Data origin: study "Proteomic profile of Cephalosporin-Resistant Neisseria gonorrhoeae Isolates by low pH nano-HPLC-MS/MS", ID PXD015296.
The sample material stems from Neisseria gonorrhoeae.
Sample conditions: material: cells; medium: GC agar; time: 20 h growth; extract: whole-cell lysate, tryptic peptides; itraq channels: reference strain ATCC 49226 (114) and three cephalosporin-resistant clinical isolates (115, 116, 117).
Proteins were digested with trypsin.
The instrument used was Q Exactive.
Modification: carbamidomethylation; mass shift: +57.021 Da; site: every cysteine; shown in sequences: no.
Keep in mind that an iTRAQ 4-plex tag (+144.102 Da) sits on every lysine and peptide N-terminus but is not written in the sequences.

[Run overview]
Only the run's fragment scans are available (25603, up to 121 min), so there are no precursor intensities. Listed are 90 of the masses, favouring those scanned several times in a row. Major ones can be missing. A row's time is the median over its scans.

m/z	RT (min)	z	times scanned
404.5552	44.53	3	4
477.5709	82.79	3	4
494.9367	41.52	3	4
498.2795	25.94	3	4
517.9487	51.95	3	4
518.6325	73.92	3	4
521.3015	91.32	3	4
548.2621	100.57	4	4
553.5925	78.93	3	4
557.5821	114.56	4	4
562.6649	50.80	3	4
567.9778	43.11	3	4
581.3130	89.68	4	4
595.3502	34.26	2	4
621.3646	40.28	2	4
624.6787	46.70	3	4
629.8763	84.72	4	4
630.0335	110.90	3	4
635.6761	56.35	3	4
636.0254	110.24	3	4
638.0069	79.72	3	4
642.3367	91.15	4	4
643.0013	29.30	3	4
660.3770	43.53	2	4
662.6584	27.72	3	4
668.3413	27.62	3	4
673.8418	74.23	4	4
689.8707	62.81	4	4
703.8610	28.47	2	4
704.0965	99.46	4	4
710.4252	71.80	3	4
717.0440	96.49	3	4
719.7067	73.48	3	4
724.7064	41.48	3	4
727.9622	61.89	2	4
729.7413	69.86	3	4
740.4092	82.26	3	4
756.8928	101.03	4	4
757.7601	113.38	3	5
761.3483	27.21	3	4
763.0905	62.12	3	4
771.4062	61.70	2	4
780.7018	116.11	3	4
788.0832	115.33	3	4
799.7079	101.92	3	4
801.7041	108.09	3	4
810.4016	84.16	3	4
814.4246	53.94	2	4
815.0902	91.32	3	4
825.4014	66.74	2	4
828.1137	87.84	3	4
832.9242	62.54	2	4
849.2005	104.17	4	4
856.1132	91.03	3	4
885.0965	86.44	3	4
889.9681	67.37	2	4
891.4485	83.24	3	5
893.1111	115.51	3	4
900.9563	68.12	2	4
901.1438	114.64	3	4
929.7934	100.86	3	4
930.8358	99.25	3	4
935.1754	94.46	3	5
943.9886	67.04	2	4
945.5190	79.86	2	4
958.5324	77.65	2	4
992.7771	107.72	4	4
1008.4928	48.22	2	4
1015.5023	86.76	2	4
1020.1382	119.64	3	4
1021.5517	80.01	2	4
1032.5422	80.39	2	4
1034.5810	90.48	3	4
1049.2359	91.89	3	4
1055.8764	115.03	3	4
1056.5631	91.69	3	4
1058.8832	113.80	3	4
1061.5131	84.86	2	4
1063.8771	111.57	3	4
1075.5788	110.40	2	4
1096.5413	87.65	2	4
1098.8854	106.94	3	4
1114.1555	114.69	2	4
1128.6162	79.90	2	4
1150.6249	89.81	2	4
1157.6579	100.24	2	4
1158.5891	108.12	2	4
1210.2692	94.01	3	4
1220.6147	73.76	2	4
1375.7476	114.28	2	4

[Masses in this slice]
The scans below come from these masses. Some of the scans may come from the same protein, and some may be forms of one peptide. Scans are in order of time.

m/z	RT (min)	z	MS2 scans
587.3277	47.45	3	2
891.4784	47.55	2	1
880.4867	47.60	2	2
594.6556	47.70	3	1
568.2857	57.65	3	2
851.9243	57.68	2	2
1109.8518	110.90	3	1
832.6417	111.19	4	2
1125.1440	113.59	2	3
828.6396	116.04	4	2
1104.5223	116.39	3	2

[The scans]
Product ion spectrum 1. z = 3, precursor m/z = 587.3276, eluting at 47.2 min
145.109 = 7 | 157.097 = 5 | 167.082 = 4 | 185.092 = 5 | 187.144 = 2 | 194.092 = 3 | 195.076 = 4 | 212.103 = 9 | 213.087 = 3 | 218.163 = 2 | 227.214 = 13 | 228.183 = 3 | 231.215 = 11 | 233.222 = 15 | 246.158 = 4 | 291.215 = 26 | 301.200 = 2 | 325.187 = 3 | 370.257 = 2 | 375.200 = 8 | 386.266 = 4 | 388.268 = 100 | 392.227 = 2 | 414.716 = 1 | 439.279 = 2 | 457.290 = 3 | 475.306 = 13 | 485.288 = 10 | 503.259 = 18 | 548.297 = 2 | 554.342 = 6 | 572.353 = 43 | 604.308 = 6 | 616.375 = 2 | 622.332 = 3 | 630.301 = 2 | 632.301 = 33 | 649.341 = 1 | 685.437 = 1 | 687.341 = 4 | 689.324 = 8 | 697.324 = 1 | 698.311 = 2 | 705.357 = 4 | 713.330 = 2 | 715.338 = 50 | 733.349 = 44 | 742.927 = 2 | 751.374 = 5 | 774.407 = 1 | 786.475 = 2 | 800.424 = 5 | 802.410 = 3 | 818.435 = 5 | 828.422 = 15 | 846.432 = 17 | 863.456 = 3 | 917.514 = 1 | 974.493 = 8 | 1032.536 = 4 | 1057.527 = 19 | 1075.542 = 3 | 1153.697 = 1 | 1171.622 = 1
Top candidate: TEQETLQTIPSPK
Posterior probability: 0.99
Assigned peaks: {"145.109": "whole tag", "157.097": "internal-PS-CO", "167.082": "internal-PS-H2O", "185.092": "internal-PS", "218.163": "a1+", "246.158": "b1+", "291.215": "y1+", "370.257": "y2-H2O+", "375.200": "b2+", "388.268": "y2+", "457.290": "y3-H2O+", "503.259": "b3+", "554.342": "y4-H2O+", "572.353": "y4+", "604.308": "a4+", "632.301": "b4+", "685.437": "y5+", "705.357": "a5+", "715.338": "b5-H2O+", "733.349": "b5+", "818.435": "a6+", "828.422": "b6-H2O+", "846.432": "b6+", "974.493": "b7+", "1057.527": "b8-H2O+", "1075.542": "b8+"}

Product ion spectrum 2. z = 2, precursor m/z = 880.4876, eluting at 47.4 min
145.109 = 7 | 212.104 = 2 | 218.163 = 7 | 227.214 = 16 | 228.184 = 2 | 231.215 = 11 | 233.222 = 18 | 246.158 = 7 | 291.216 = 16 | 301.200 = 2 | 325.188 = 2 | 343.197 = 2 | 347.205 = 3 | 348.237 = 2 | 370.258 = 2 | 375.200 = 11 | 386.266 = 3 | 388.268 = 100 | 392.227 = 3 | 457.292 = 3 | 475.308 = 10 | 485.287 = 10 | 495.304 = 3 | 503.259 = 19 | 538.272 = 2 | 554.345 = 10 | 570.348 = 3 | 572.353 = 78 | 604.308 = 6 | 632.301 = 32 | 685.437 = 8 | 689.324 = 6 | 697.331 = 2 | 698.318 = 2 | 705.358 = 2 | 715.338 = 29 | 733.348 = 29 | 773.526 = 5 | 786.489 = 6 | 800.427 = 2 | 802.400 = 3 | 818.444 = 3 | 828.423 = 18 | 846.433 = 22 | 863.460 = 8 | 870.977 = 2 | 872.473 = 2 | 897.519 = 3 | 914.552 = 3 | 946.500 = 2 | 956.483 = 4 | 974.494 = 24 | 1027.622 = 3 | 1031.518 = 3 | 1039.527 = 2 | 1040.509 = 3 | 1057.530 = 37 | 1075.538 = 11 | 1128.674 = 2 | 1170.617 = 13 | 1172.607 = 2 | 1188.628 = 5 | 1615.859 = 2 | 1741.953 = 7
The same neutral mass as scan 1, in a different charge state and at about the same time. Recurring here: that scan's b5+, b6+, b7+, b8+, y1+, y2+, y4+ and y5+.
Top candidate: TEQETLQTIPSPK
Posterior probability: 0.99
Assigned peaks: {"145.109": "whole tag", "218.163": "a1+", "246.158": "b1+", "291.216": "y1+", "325.188": "internal-TLQ-H2O", "343.197": "internal-TLQ", "347.205": "a2+", "370.258": "y2-H2O+", "375.200": "b2+", "388.268": "y2+", "457.292": "y3-H2O+", "503.259": "b3+", "554.345": "y4-H2O+", "572.353": "y4+", "604.308": "a4+", "632.301": "b4+", "685.437": "y5+", "705.358": "a5+", "715.338": "b5-H2O+", "733.348": "b5+", "786.489": "y6+", "818.444": "a6+", "828.423": "b6-H2O+", "846.433": "b6+", "897.519": "y7-NH3+", "914.552": "y7+", "946.500": "a7+", "956.483": "b7-H2O+", "974.494": "b7+", "1027.622": "y8+", "1057.530": "b8-H2O+", "1075.538": "b8+", "1128.674": "y9+", "1170.617": "b9-H2O+", "1188.628": "b9+"}

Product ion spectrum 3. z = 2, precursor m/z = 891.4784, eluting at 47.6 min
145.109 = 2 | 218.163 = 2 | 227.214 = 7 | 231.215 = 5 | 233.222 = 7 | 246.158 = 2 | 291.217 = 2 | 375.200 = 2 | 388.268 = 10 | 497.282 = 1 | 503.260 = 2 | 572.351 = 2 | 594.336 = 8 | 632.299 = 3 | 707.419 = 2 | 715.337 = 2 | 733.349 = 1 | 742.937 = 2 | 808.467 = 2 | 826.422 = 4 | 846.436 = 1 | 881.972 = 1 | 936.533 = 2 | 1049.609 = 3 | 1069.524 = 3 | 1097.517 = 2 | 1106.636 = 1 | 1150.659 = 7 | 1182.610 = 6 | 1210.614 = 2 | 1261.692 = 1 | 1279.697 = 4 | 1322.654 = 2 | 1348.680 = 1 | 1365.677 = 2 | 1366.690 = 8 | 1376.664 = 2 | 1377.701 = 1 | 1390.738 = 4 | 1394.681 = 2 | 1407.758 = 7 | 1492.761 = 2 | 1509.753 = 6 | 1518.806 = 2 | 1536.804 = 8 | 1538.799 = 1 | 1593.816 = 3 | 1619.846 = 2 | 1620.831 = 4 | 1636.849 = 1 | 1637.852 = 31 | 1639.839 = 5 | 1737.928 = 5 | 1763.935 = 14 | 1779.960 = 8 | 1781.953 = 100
Top candidate: no confident match

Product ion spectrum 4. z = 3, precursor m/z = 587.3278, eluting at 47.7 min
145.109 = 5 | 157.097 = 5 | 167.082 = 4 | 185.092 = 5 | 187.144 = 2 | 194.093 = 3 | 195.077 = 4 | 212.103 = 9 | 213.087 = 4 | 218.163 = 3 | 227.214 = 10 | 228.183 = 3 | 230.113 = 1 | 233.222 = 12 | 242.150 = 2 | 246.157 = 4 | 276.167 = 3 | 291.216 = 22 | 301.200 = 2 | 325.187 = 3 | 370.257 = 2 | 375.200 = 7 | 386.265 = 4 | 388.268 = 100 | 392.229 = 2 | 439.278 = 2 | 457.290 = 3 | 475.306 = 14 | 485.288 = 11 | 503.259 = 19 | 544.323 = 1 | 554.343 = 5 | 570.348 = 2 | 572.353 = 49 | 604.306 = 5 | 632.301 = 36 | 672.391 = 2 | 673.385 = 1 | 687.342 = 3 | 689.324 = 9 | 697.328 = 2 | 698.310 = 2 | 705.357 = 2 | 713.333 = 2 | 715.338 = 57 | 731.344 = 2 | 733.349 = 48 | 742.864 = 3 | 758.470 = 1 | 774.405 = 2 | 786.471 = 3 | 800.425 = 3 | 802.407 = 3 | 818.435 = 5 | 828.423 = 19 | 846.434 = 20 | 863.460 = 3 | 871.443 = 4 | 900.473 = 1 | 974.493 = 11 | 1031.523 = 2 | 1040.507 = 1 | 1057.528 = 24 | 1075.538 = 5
Same precursor as scan 1. Recurring here: scan 1's b4+, b5+, b6+, b7+, b8+, y1+, y2+ and y4+.
Top candidate: TEQETLQTIPSPK
Posterior probability: 0.99
Assigned peaks: {"145.109": "whole tag", "157.097": "internal-PS-CO", "167.082": "internal-PS-H2O", "185.092": "internal-PS", "212.103": "internal-QT-H2O", "218.163": "a1+", "230.113": "internal-QT", "242.150": "internal-LQ", "246.157": "b1+", "291.216": "y1+", "370.257": "y2-H2O+", "375.200": "b2+", "388.268": "y2+", "457.290": "y3-H2O+", "503.259": "b3+", "554.343": "y4-H2O+", "572.353": "y4+", "604.306": "a4+", "632.301": "b4+", "705.357": "a5+", "715.338": "b5-H2O+", "733.349": "b5+", "818.435": "a6+", "828.423": "b6-H2O+", "846.434": "b6+", "974.493": "b7+", "1057.528": "b8-H2O+", "1075.538": "b8+"}

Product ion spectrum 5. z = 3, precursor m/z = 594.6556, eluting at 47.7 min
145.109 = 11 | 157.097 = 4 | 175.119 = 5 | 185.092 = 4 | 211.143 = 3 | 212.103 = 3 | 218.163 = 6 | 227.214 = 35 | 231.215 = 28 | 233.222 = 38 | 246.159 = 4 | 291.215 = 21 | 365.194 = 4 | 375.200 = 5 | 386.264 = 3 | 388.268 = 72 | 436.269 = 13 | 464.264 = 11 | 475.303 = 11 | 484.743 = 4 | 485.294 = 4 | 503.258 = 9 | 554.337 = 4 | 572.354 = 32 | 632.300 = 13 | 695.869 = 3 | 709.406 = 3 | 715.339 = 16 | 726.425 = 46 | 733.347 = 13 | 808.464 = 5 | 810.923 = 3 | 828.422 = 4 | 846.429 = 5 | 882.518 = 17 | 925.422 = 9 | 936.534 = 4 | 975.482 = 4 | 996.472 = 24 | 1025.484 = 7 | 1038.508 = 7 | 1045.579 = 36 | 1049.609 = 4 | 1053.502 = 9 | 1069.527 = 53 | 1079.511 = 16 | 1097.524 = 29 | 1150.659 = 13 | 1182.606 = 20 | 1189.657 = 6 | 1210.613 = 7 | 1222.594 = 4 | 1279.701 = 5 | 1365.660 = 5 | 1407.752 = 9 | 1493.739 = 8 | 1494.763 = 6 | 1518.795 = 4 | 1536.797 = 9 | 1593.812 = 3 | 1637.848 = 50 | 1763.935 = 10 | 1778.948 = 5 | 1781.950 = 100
Top candidate: unidentified

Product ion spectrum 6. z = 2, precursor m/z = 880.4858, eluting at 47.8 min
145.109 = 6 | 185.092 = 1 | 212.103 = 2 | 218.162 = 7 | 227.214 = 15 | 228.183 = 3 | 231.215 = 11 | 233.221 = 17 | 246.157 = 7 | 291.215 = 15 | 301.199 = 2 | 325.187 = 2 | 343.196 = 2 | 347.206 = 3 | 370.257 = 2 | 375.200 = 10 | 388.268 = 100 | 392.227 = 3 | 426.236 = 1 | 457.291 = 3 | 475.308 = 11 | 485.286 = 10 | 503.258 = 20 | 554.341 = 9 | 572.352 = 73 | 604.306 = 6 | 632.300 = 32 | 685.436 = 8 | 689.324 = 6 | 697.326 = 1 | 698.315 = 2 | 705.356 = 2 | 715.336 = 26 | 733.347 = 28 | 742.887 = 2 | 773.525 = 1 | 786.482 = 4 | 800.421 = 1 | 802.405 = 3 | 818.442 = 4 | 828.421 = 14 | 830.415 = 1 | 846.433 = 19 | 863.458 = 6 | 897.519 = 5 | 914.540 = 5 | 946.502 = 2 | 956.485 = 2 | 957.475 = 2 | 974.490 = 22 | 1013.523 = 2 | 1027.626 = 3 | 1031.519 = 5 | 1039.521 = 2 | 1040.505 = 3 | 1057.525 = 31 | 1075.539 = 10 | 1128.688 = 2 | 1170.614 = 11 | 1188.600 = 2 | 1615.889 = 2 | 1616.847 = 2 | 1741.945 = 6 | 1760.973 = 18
The same precursor as scan 2 and at about the same time. Shared peaks include that scan's b8+, y1+, y2+, y4+, y5+, y6+, y7+ and y8+.
Top candidate: TEQETLQTIPSPK
Posterior probability: 0.99
Assigned peaks: {"145.109": "whole tag", "185.092": "internal-PS", "218.162": "a1+", "246.157": "b1+", "291.215": "y1+", "325.187": "internal-TLQ-H2O", "343.196": "internal-TLQ", "347.206": "a2+", "370.257": "y2-H2O+", "375.200": "b2+", "388.268": "y2+", "457.291": "y3-H2O+", "503.258": "b3+", "554.341": "y4-H2O+", "572.352": "y4+", "604.306": "a4+", "632.300": "b4+", "685.436": "y5+", "705.356": "a5+", "715.336": "b5-H2O+", "733.347": "b5+", "786.482": "y6+", "818.442": "a6+", "828.421": "b6-H2O+", "846.433": "b6+", "897.519": "y7-NH3+", "914.540": "y7+", "946.502": "a7+", "956.485": "b7-H2O+", "974.490": "b7+", "1027.626": "y8+", "1057.525": "b8-H2O+", "1075.539": "b8+", "1170.614": "b9-H2O+"}

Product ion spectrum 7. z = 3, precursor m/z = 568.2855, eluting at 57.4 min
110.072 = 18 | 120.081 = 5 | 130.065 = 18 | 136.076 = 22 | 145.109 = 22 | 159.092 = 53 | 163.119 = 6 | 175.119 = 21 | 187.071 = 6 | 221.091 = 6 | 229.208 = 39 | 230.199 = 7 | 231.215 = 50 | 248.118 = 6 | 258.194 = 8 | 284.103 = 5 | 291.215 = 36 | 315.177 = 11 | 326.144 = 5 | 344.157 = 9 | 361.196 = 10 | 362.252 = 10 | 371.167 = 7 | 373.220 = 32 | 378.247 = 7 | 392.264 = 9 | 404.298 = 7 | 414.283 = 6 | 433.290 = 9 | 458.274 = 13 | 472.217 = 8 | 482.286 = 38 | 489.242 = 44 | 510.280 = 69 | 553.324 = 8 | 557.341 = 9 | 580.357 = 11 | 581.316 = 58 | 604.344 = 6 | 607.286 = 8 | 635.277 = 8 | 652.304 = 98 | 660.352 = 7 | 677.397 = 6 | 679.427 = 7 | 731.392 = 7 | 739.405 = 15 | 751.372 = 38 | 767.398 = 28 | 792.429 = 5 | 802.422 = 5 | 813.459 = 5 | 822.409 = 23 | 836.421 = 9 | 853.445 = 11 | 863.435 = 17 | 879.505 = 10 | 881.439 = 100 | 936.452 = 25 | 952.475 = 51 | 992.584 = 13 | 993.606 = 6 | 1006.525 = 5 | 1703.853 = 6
Top candidate: LDHAWNAVYGAGER
Posterior probability: 0.99
Assigned peaks: {"110.072": "H immonium", "136.076": "Y immonium", "145.109": "whole tag", "159.092": "W immonium", "175.119": "y1+", "187.071": "internal-GE", "221.091": "internal-YG", "230.199": "a1+", "258.194": "b1+", "344.157": "y3-NH3+", "373.220": "b2+", "472.217": "y5-NH3+", "482.286": "a3+", "489.242": "y5+", "510.280": "b3+", "553.324": "a4+", "581.316": "b4+", "635.277": "y6-NH3+", "652.304": "y6+", "739.405": "a5+", "751.372": "y7+", "767.398": "b5+", "822.409": "y8+", "853.445": "a6+", "863.435": "b6-H2O+", "881.439": "b6+", "936.452": "y9+", "952.475": "b7+"}

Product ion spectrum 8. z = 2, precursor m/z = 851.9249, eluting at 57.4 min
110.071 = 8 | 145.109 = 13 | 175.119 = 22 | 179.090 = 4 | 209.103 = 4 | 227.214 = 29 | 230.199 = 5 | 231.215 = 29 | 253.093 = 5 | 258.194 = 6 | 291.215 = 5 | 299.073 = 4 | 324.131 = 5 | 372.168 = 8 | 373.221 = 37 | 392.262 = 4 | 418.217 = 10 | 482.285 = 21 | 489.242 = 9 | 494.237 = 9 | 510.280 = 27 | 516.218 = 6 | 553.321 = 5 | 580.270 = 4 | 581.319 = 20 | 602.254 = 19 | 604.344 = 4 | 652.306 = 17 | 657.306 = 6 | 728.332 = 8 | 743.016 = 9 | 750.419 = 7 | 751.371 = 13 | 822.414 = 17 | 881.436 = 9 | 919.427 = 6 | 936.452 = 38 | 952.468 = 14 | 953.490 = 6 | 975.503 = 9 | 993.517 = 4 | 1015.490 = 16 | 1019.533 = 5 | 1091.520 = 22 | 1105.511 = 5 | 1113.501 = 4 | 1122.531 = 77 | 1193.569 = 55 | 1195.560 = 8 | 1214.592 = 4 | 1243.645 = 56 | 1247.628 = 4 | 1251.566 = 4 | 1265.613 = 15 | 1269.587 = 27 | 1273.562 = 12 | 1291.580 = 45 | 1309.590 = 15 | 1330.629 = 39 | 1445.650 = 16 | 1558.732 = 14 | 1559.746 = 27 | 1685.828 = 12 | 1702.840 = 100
Same neutral mass as scan 7, in a different charge state and at about the same time. Recurring here: scan 7's b6+, b7+, y1+, y5+, y6+, y7+, y8+ and y9+.
Top candidate: LDHAWNAVYGAGER
Posterior probability: 0.99
Assigned peaks: {"110.071": "H immonium", "145.109": "whole tag", "175.119": "y1+", "209.103": "internal-HA", "230.199": "a1+", "253.093": "internal-DH", "258.194": "b1+", "324.131": "internal-DHA", "372.168": "internal-AWN", "373.221": "b2+", "482.285": "a3+", "489.242": "y5+", "510.280": "b3+", "553.321": "a4+", "581.319": "b4+", "652.306": "y6+", "657.306": "y12-NH3++", "751.371": "y7+", "822.414": "y8+", "881.436": "b6+", "919.427": "y9-NH3+", "936.452": "y9+", "952.468": "b7+", "1105.511": "y10-NH3+", "1122.531": "y10+", "1193.569": "y11+", "1330.629": "y12+", "1445.650": "y13+", "1702.840": "prec+"}

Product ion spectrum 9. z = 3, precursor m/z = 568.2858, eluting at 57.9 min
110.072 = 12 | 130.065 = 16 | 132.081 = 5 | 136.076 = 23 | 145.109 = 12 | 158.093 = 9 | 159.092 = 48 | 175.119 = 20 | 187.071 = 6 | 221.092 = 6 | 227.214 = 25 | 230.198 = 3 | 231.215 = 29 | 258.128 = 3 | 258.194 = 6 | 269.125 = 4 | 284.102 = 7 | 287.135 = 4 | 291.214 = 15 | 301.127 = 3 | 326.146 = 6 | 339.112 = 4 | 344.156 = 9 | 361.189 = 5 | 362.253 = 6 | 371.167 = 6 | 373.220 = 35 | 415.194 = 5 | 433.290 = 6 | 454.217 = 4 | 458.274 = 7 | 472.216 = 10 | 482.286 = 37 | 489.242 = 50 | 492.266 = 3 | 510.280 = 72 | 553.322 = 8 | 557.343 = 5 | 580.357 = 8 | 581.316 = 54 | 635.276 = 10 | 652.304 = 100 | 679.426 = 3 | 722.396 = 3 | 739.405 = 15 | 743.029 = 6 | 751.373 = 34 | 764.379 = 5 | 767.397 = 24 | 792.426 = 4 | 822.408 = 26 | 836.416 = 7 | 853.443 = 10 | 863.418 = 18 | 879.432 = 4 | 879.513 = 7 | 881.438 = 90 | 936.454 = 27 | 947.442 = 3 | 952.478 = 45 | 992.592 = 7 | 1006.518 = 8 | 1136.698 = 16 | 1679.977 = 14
The same neutral mass as scan 8, at another charge and at about the same time. The peaks in common include scan 8's b6+, b7+, y1+, y5+, y6+, y7+, y8+ and y9+.
Top candidate: LDHAWNAVYGAGER
Posterior probability: 0.99
Assigned peaks: {"110.072": "H immonium", "136.076": "Y immonium", "145.109": "whole tag", "158.093": "y1-NH3+", "159.092": "W immonium", "175.119": "y1+", "187.071": "internal-GE", "221.092": "internal-YG", "230.198": "a1+", "258.194": "b1+", "287.135": "y2-NH3+", "301.127": "internal-WN", "344.156": "y3-NH3+", "373.220": "b2+", "415.194": "y4-NH3+", "472.216": "y5-NH3+", "482.286": "a3+", "489.242": "y5+", "492.266": "b3-H2O+", "510.280": "b3+", "553.322": "a4+", "581.316": "b4+", "635.276": "y6-NH3+", "652.304": "y6+", "739.405": "a5+", "751.373": "y7+", "767.397": "b5+", "822.408": "y8+", "853.443": "a6+", "881.438": "b6+", "936.454": "y9+", "952.478": "b7+"}

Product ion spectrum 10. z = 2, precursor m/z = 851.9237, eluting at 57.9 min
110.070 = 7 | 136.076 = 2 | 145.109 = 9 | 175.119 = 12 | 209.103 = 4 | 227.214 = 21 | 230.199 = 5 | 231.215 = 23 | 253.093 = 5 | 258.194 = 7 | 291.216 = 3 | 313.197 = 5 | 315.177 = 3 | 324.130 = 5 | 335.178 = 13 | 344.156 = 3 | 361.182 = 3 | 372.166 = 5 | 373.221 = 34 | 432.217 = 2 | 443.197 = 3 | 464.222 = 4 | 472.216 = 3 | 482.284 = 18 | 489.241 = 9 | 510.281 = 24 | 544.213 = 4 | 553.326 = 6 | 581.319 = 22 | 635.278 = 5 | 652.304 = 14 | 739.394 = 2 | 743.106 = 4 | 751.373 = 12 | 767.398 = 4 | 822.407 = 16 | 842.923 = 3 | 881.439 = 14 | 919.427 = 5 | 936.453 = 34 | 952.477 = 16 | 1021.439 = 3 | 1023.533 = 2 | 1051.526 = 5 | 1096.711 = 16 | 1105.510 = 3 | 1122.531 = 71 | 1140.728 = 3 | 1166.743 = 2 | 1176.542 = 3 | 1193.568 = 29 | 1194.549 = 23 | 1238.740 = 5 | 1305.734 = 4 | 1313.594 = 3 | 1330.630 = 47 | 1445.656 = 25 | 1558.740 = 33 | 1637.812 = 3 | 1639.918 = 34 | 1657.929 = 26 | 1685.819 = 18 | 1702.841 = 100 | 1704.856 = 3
Same neutral mass as scan 7, at another charge. Recurring here: that scan's b6+, b7+, y1+, y5+, y6+, y7+, y8+ and y9+.
Top candidate: LDHAWNAVYGAGER
Posterior probability: 0.99
Assigned peaks: {"110.070": "H immonium", "136.076": "Y immonium", "145.109": "whole tag", "175.119": "y1+", "209.103": "internal-HA", "230.199": "a1+", "253.093": "internal-DH", "258.194": "b1+", "324.130": "internal-DHA", "344.156": "y3-NH3+", "361.182": "y3+", "372.166": "internal-AWN", "373.221": "b2+", "432.217": "y4+", "472.216": "y5-NH3+", "482.284": "a3+", "489.241": "y5+", "510.281": "b3+", "581.319": "b4+", "635.278": "y6-NH3+", "652.304": "y6+", "751.373": "y7+", "767.398": "b5+", "822.407": "y8+", "842.923": "prec-H2O++", "881.439": "b6+", "919.427": "y9-NH3+", "936.453": "y9+", "952.477": "b7+", "1105.510": "y10-NH3+", "1122.531": "y10+", "1176.542": "y11-NH3+", "1193.568": "y11+", "1313.594": "y12-NH3+", "1330.630": "y12+", "1445.656": "y13+", "1702.841": "prec+"}

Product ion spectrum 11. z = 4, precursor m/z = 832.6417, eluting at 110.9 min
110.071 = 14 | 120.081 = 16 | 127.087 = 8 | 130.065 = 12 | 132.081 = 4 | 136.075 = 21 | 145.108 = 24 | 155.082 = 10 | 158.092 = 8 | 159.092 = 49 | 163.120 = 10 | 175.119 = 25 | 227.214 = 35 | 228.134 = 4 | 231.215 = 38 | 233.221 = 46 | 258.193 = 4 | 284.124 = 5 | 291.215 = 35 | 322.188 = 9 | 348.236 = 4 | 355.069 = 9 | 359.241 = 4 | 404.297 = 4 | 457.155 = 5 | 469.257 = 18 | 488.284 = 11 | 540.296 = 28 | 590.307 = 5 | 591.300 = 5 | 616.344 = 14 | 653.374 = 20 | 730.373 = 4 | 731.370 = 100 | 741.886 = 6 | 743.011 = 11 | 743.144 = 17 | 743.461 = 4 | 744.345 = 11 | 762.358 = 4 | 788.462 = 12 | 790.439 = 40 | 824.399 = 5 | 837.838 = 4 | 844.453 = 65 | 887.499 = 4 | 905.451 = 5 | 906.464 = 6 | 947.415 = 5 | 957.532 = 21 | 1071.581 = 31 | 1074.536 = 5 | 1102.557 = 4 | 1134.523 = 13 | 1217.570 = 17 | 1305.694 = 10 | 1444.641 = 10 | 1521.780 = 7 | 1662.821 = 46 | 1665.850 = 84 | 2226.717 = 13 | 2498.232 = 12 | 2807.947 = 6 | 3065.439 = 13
Top candidate: LTEQDILNWIGPEDDYM[Oxidation]NDDHLAFFR
Posterior probability: 0.99
Assigned peaks: {"110.071": "H immonium", "120.081": "F immonium", "127.087": "internal-GP-CO", "136.075": "Y immonium", "145.108": "whole tag", "155.082": "internal-GP", "158.092": "y1-NH3+", "159.092": "W immonium", "175.119": "y1+", "228.134": "internal-LN", "258.193": "b1+", "284.124": "internal-GPE", "322.188": "y2+", "359.241": "b2+", "457.155": "internal-PEDD", "469.257": "y3+", "488.284": "b3+", "540.296": "y4+", "616.344": "b4+", "653.374": "y5+", "731.370": "b5+", "790.439": "y6+", "837.838": "y13++", "844.453": "b6+", "905.451": "y7+", "947.415": "y23+++", "957.532": "b7+", "1071.581": "b8+", "1134.523": "y9+", "1217.570": "y10-CH4SO+", "1444.641": "y11+"}

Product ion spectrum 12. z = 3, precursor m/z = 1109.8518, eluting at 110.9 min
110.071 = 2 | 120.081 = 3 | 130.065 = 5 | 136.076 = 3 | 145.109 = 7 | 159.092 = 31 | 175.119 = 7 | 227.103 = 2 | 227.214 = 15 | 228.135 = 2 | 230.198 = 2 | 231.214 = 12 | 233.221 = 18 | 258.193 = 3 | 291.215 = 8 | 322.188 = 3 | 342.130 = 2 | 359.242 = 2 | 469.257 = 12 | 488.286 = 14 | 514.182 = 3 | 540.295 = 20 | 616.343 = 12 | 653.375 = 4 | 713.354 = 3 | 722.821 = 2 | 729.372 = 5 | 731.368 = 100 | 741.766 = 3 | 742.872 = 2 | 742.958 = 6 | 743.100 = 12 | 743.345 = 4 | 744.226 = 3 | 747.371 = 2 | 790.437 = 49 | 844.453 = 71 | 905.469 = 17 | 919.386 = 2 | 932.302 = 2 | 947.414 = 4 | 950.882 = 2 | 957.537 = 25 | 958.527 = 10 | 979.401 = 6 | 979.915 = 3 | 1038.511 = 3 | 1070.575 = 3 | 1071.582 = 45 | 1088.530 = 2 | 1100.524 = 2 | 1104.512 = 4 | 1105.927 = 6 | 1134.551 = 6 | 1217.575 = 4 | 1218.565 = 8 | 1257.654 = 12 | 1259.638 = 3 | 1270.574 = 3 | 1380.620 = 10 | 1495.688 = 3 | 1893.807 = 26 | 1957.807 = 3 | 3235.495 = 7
The same neutral mass as scan 11, at another charge and at about the same time. Shared peaks include scan 11's b8+, y1+, y2+, y3+, y4+, y5+, y6+ and y7+.
Top candidate: LTEQDILNWIGPEDDYM[Oxidation]NDDHLAFFR
Posterior probability: 0.99
Assigned peaks: {"110.071": "H immonium", "120.081": "F immonium", "136.076": "Y immonium", "145.109": "whole tag", "159.092": "W immonium", "175.119": "y1+", "227.103": "internal-PE", "228.135": "internal-LN", "230.198": "a1+", "258.193": "b1+", "322.188": "y2+", "342.130": "internal-PED", "359.242": "b2+", "469.257": "y3+", "488.286": "b3+", "540.295": "y4+", "616.343": "b4+", "653.375": "y5+", "713.354": "b5-H2O+", "722.821": "y11++", "731.368": "b5+", "790.437": "y6+", "844.453": "b6+", "905.469": "y7+", "950.882": "y15++", "957.537": "b7+", "979.401": "y16++", "1071.582": "b8+", "1217.575": "y10-CH4SO+", "1257.654": "b9+", "1893.807": "y16-CH4SO+", "1957.807": "y16+"}

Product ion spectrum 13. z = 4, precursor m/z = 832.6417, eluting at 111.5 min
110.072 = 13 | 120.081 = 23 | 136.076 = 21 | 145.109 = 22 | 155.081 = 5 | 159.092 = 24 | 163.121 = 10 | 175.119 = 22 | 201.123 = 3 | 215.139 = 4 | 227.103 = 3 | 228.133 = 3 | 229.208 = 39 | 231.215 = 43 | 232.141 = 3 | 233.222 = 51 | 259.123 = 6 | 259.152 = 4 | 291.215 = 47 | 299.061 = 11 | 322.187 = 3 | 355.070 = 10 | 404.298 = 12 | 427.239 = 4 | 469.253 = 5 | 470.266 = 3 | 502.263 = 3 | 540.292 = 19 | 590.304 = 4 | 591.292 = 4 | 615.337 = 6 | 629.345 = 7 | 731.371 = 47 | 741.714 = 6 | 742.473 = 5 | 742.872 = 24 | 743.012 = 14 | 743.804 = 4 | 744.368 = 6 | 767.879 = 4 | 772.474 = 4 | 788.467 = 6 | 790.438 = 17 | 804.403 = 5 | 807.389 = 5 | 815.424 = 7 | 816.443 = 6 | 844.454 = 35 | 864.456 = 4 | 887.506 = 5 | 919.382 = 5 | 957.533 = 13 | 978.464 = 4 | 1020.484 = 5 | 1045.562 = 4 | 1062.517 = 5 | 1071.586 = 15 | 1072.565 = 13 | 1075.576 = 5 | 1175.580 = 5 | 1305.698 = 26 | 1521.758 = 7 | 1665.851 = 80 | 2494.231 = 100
The same precursor as scan 11. The peaks in common include scan 11's b6+, b7+, b8+, y1+, y2+, y3+, y4+ and y6+.
Top candidate: LTEQDILNWIGPEDDYM[Oxidation]NDDHLAFFR
Posterior probability: 0.90
Assigned peaks: {"110.072": "H immonium", "120.081": "F immonium", "136.076": "Y immonium", "145.109": "whole tag", "159.092": "W immonium", "175.119": "y1+", "322.187": "y2+", "469.253": "y3+", "470.266": "b3-H2O+", "540.292": "y4+", "731.371": "b5+", "790.438": "y6+", "844.454": "b6+", "957.533": "b7+", "1020.484": "y8+", "1071.586": "b8+"}

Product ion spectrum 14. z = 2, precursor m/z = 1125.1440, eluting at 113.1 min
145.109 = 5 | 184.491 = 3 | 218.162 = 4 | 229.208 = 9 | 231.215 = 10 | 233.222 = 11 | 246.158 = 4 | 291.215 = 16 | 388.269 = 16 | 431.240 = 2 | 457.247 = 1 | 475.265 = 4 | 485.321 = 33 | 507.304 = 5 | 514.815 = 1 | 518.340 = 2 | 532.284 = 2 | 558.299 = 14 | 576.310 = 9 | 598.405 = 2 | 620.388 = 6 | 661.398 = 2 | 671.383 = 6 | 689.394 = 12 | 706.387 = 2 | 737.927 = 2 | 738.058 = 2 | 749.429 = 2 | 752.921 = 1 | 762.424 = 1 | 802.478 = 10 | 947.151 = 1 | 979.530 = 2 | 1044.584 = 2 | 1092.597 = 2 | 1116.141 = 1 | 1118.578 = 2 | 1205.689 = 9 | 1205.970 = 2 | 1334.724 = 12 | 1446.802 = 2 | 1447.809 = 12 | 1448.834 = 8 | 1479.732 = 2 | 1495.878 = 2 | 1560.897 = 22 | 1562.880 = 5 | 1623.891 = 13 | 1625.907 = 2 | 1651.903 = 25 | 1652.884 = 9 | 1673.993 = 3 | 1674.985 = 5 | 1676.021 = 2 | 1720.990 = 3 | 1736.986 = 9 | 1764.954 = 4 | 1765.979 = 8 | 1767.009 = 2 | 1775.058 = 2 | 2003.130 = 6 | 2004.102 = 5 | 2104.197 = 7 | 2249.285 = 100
Top candidate: unknown

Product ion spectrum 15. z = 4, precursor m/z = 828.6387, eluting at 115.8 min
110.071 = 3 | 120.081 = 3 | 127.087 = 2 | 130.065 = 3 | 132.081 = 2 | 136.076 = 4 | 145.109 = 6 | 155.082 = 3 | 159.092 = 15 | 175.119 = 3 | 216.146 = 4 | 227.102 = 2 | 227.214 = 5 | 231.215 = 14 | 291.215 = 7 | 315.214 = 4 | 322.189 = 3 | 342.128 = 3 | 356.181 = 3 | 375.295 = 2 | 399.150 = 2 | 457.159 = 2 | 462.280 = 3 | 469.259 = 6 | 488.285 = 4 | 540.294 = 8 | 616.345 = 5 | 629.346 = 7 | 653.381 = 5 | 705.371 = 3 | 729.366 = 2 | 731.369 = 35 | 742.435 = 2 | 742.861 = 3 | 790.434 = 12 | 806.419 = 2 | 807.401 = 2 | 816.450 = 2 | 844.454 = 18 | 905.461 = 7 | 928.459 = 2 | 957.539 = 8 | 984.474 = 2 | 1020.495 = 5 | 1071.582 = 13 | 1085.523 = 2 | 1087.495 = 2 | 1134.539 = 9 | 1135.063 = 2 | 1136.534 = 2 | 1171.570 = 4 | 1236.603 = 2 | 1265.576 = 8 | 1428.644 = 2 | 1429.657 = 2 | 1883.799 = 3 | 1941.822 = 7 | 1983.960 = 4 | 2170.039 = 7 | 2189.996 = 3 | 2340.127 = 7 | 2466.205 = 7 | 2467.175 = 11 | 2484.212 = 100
Relative to scan 12, the neutral mass is about 16.01 Da lighter. Recurring here: that scan's b8+, y1+, y2+, y3+, y4+, y5+, y6+ and y7+. Moved by the same mass: scan 12's y16+ to 1941.822.
Top candidate: LTEQDILNWIGPEDDYMNDDHLAFFR
Posterior probability: 0.99
Assigned peaks: {"110.071": "H immonium", "120.081": "F immonium", "127.087": "internal-GP-CO", "136.076": "Y immonium", "145.109": "whole tag", "155.082": "internal-GP", "159.092": "W immonium", "175.119": "y1+", "227.102": "internal-PE", "322.189": "y2+", "342.128": "internal-PED", "399.150": "internal-GPED", "457.159": "internal-PEDD", "469.259": "y3+", "488.285": "b3+", "540.294": "y4+", "616.345": "b4+", "653.381": "y5+", "731.369": "b5+", "790.434": "y6+", "844.454": "b6+", "905.461": "y7+", "957.539": "b7+", "1020.495": "y8+", "1071.582": "b8+", "1134.539": "y9+", "1265.576": "y10+", "1428.644": "y11+", "1429.657": "y11+ iso1", "1941.822": "y16+"}

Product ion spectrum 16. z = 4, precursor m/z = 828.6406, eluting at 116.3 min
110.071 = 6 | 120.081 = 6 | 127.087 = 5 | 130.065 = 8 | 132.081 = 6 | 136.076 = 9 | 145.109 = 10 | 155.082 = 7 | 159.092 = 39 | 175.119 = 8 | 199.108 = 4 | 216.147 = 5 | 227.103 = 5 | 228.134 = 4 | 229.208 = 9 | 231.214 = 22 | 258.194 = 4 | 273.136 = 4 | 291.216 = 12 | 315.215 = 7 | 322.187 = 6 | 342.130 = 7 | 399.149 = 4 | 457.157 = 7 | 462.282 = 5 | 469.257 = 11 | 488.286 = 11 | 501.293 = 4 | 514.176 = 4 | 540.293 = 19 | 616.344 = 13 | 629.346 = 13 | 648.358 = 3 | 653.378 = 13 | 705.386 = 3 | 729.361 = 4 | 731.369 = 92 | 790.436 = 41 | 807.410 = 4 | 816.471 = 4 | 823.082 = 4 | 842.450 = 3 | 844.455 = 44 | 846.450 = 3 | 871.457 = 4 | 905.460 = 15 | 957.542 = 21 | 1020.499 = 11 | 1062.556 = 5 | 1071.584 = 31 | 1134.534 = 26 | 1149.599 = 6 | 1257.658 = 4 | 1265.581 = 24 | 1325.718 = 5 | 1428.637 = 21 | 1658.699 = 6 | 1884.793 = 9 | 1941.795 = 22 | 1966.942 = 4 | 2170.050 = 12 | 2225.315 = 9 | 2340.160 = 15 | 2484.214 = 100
The same precursor as scan 15. Shared peaks include scan 15's y5+, y6+, y7+, y8+, y9+, y10+, y11+ and y16+.
Top candidate: LTEQDILNWIGPEDDYMNDDHLAFFR
Posterior probability: 0.99
Assigned peaks: {"110.071": "H immonium", "120.081": "F immonium", "127.087": "internal-GP-CO", "136.076": "Y immonium", "145.109": "whole tag", "155.082": "internal-GP", "159.092": "W immonium", "175.119": "y1+", "199.108": "internal-PE-CO", "227.103": "internal-PE", "228.134": "internal-LN", "258.194": "b1+", "322.187": "y2+", "342.130": "internal-PED", "399.149": "internal-GPED", "457.157": "internal-PEDD", "469.257": "y3+", "488.286": "b3+", "540.293": "y4+", "616.344": "b4+", "653.378": "y5+", "731.369": "b5+", "790.436": "y6+", "844.455": "b6+", "905.460": "y7+", "957.542": "b7+", "1020.499": "y8+", "1071.584": "b8+", "1134.534": "y9+", "1257.658": "b9+", "1265.581": "y10+", "1428.637": "y11+", "1658.699": "y13+", "1884.793": "y15+", "1941.795": "y16+"}

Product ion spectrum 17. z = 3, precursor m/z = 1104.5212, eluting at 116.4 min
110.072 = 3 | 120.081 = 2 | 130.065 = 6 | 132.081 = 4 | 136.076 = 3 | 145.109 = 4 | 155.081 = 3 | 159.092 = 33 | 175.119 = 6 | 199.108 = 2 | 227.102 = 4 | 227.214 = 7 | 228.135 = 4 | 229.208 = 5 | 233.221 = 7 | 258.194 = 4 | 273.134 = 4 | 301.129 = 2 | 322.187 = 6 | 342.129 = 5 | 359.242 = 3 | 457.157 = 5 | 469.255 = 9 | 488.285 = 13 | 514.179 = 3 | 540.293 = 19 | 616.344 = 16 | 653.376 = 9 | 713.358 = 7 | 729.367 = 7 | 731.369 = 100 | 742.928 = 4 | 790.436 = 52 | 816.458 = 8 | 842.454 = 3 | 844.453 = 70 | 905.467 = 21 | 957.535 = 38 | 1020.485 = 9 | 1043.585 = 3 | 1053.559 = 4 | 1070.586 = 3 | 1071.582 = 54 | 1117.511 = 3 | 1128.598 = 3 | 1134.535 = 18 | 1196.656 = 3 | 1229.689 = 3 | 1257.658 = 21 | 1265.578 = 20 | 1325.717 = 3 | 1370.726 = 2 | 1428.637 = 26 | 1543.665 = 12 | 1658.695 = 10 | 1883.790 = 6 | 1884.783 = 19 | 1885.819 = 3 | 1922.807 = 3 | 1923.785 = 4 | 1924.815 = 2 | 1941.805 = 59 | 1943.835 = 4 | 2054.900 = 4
Same neutral mass as scan 16, in a different charge state and at about the same time. Recurring here: that scan's y7+, y8+, y9+, y10+, y11+, y13+, y15+ and y16+.
Top candidate: LTEQDILNWIGPEDDYMNDDHLAFFR
Posterior probability: 0.99
Assigned peaks: {"110.072": "H immonium", "120.081": "F immonium", "136.076": "Y immonium", "145.109": "whole tag", "155.081": "internal-GP", "159.092": "W immonium", "175.119": "y1+", "199.108": "internal-PE-CO", "227.102": "internal-PE", "228.135": "internal-LN", "258.194": "b1+", "273.134": "internal-NW-CO", "301.129": "internal-NW", "322.187": "y2+", "342.129": "internal-PED", "359.242": "b2+", "457.157": "internal-PEDD", "469.255": "y3+", "488.285": "b3+", "540.293": "y4+", "616.344": "b4+", "653.376": "y5+", "713.358": "b5-H2O+", "731.369": "b5+", "790.436": "y6+", "816.458": "a6+", "844.453": "b6+", "905.467": "y7+", "957.535": "b7+", "1020.485": "y8+", "1043.585": "a8+", "1053.559": "b8-H2O+", "1071.582": "b8+", "1117.511": "y9-NH3+", "1134.535": "y9+", "1257.658": "b9+", "1265.578": "y10+", "1428.637": "y11+", "1543.665": "y12+", "1658.695": "y13+", "1884.783": "y15+", "1923.785": "y16-H2O+", "1941.805": "y16+", "2054.900": "y17+"}

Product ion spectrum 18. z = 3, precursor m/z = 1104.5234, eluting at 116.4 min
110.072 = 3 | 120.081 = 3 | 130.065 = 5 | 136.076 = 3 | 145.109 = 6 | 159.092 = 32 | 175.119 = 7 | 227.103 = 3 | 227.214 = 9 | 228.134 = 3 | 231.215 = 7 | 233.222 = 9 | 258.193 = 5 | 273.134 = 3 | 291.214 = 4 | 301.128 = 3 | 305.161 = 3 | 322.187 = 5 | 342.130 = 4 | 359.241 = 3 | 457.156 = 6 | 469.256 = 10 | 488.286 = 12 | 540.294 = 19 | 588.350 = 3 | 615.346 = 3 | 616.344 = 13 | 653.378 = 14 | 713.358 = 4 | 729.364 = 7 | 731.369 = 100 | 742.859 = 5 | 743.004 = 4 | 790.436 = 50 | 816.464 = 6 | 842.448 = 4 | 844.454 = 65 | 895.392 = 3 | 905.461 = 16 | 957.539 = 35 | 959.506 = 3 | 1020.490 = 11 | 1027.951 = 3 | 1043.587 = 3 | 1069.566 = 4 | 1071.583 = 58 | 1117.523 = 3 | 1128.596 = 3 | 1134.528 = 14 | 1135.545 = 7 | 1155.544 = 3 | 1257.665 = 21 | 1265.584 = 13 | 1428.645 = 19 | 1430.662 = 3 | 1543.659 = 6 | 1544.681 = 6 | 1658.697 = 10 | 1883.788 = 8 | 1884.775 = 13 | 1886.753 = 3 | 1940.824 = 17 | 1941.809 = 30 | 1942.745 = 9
Same precursor as scan 17 and at about the same time. The peaks in common include scan 17's y8+, y9+, y10+, y11+, y12+, y13+, y15+ and y16+.
Top candidate: LTEQDILNWIGPEDDYMNDDHLAFFR
Posterior probability: 0.99
Assigned peaks: {"110.072": "H immonium", "120.081": "F immonium", "136.076": "Y immonium", "145.109": "whole tag", "159.092": "W immonium", "175.119": "y1+", "227.103": "internal-PE", "228.134": "internal-LN", "258.193": "b1+", "273.134": "internal-NW-CO", "301.128": "internal-NW", "305.161": "y2-NH3+", "322.187": "y2+", "342.130": "internal-PED", "359.241": "b2+", "457.156": "internal-PEDD", "469.256": "y3+", "488.286": "b3+", "540.294": "y4+", "588.350": "a4+", "616.344": "b4+", "653.378": "y5+", "713.358": "b5-H2O+", "731.369": "b5+", "790.436": "y6+", "816.464": "a6+", "844.454": "b6+", "905.461": "y7+", "957.539": "b7+", "1020.490": "y8+", "1027.951": "y17++", "1043.587": "a8+", "1071.583": "b8+", "1134.528": "y9+", "1257.665": "b9+", "1265.584": "y10+", "1428.645": "y11+", "1543.659": "y12+", "1658.697": "y13+", "1884.775": "y15+", "1941.809": "y16+"}

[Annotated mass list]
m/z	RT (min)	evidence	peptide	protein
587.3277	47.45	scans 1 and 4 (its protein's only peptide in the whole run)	TEQETLQTIPSPK	Endonuclease (A0A1D3HUB4) (rests on one peptide)
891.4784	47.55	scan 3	unassigned	-
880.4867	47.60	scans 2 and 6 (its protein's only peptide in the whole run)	TEQETLQTIPSPK	Endonuclease (A0A1D3HUB4) (rests on one peptide)
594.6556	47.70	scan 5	unassigned	-
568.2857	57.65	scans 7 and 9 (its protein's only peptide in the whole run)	LDHAWNAVYGAGER	Periplasmic protein (A0A1D3IW70) (rests on one peptide)
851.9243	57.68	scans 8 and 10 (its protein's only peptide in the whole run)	LDHAWNAVYGAGER	Periplasmic protein (A0A1D3IW70) (rests on one peptide)
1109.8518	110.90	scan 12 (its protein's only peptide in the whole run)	LTEQDILNWIGPEDDYM[Oxidation]NDDHLAFFR	dksA (rests on one peptide)
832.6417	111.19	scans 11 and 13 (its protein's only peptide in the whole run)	LTEQDILNWIGPEDDYM[Oxidation]NDDHLAFFR	dksA (rests on one peptide)
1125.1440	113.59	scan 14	unassigned	-
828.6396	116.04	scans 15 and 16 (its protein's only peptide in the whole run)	LTEQDILNWIGPEDDYMNDDHLAFFR	dksA (rests on one peptide)
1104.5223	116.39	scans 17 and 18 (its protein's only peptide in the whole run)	LTEQDILNWIGPEDDYMNDDHLAFFR	dksA (rests on one peptide)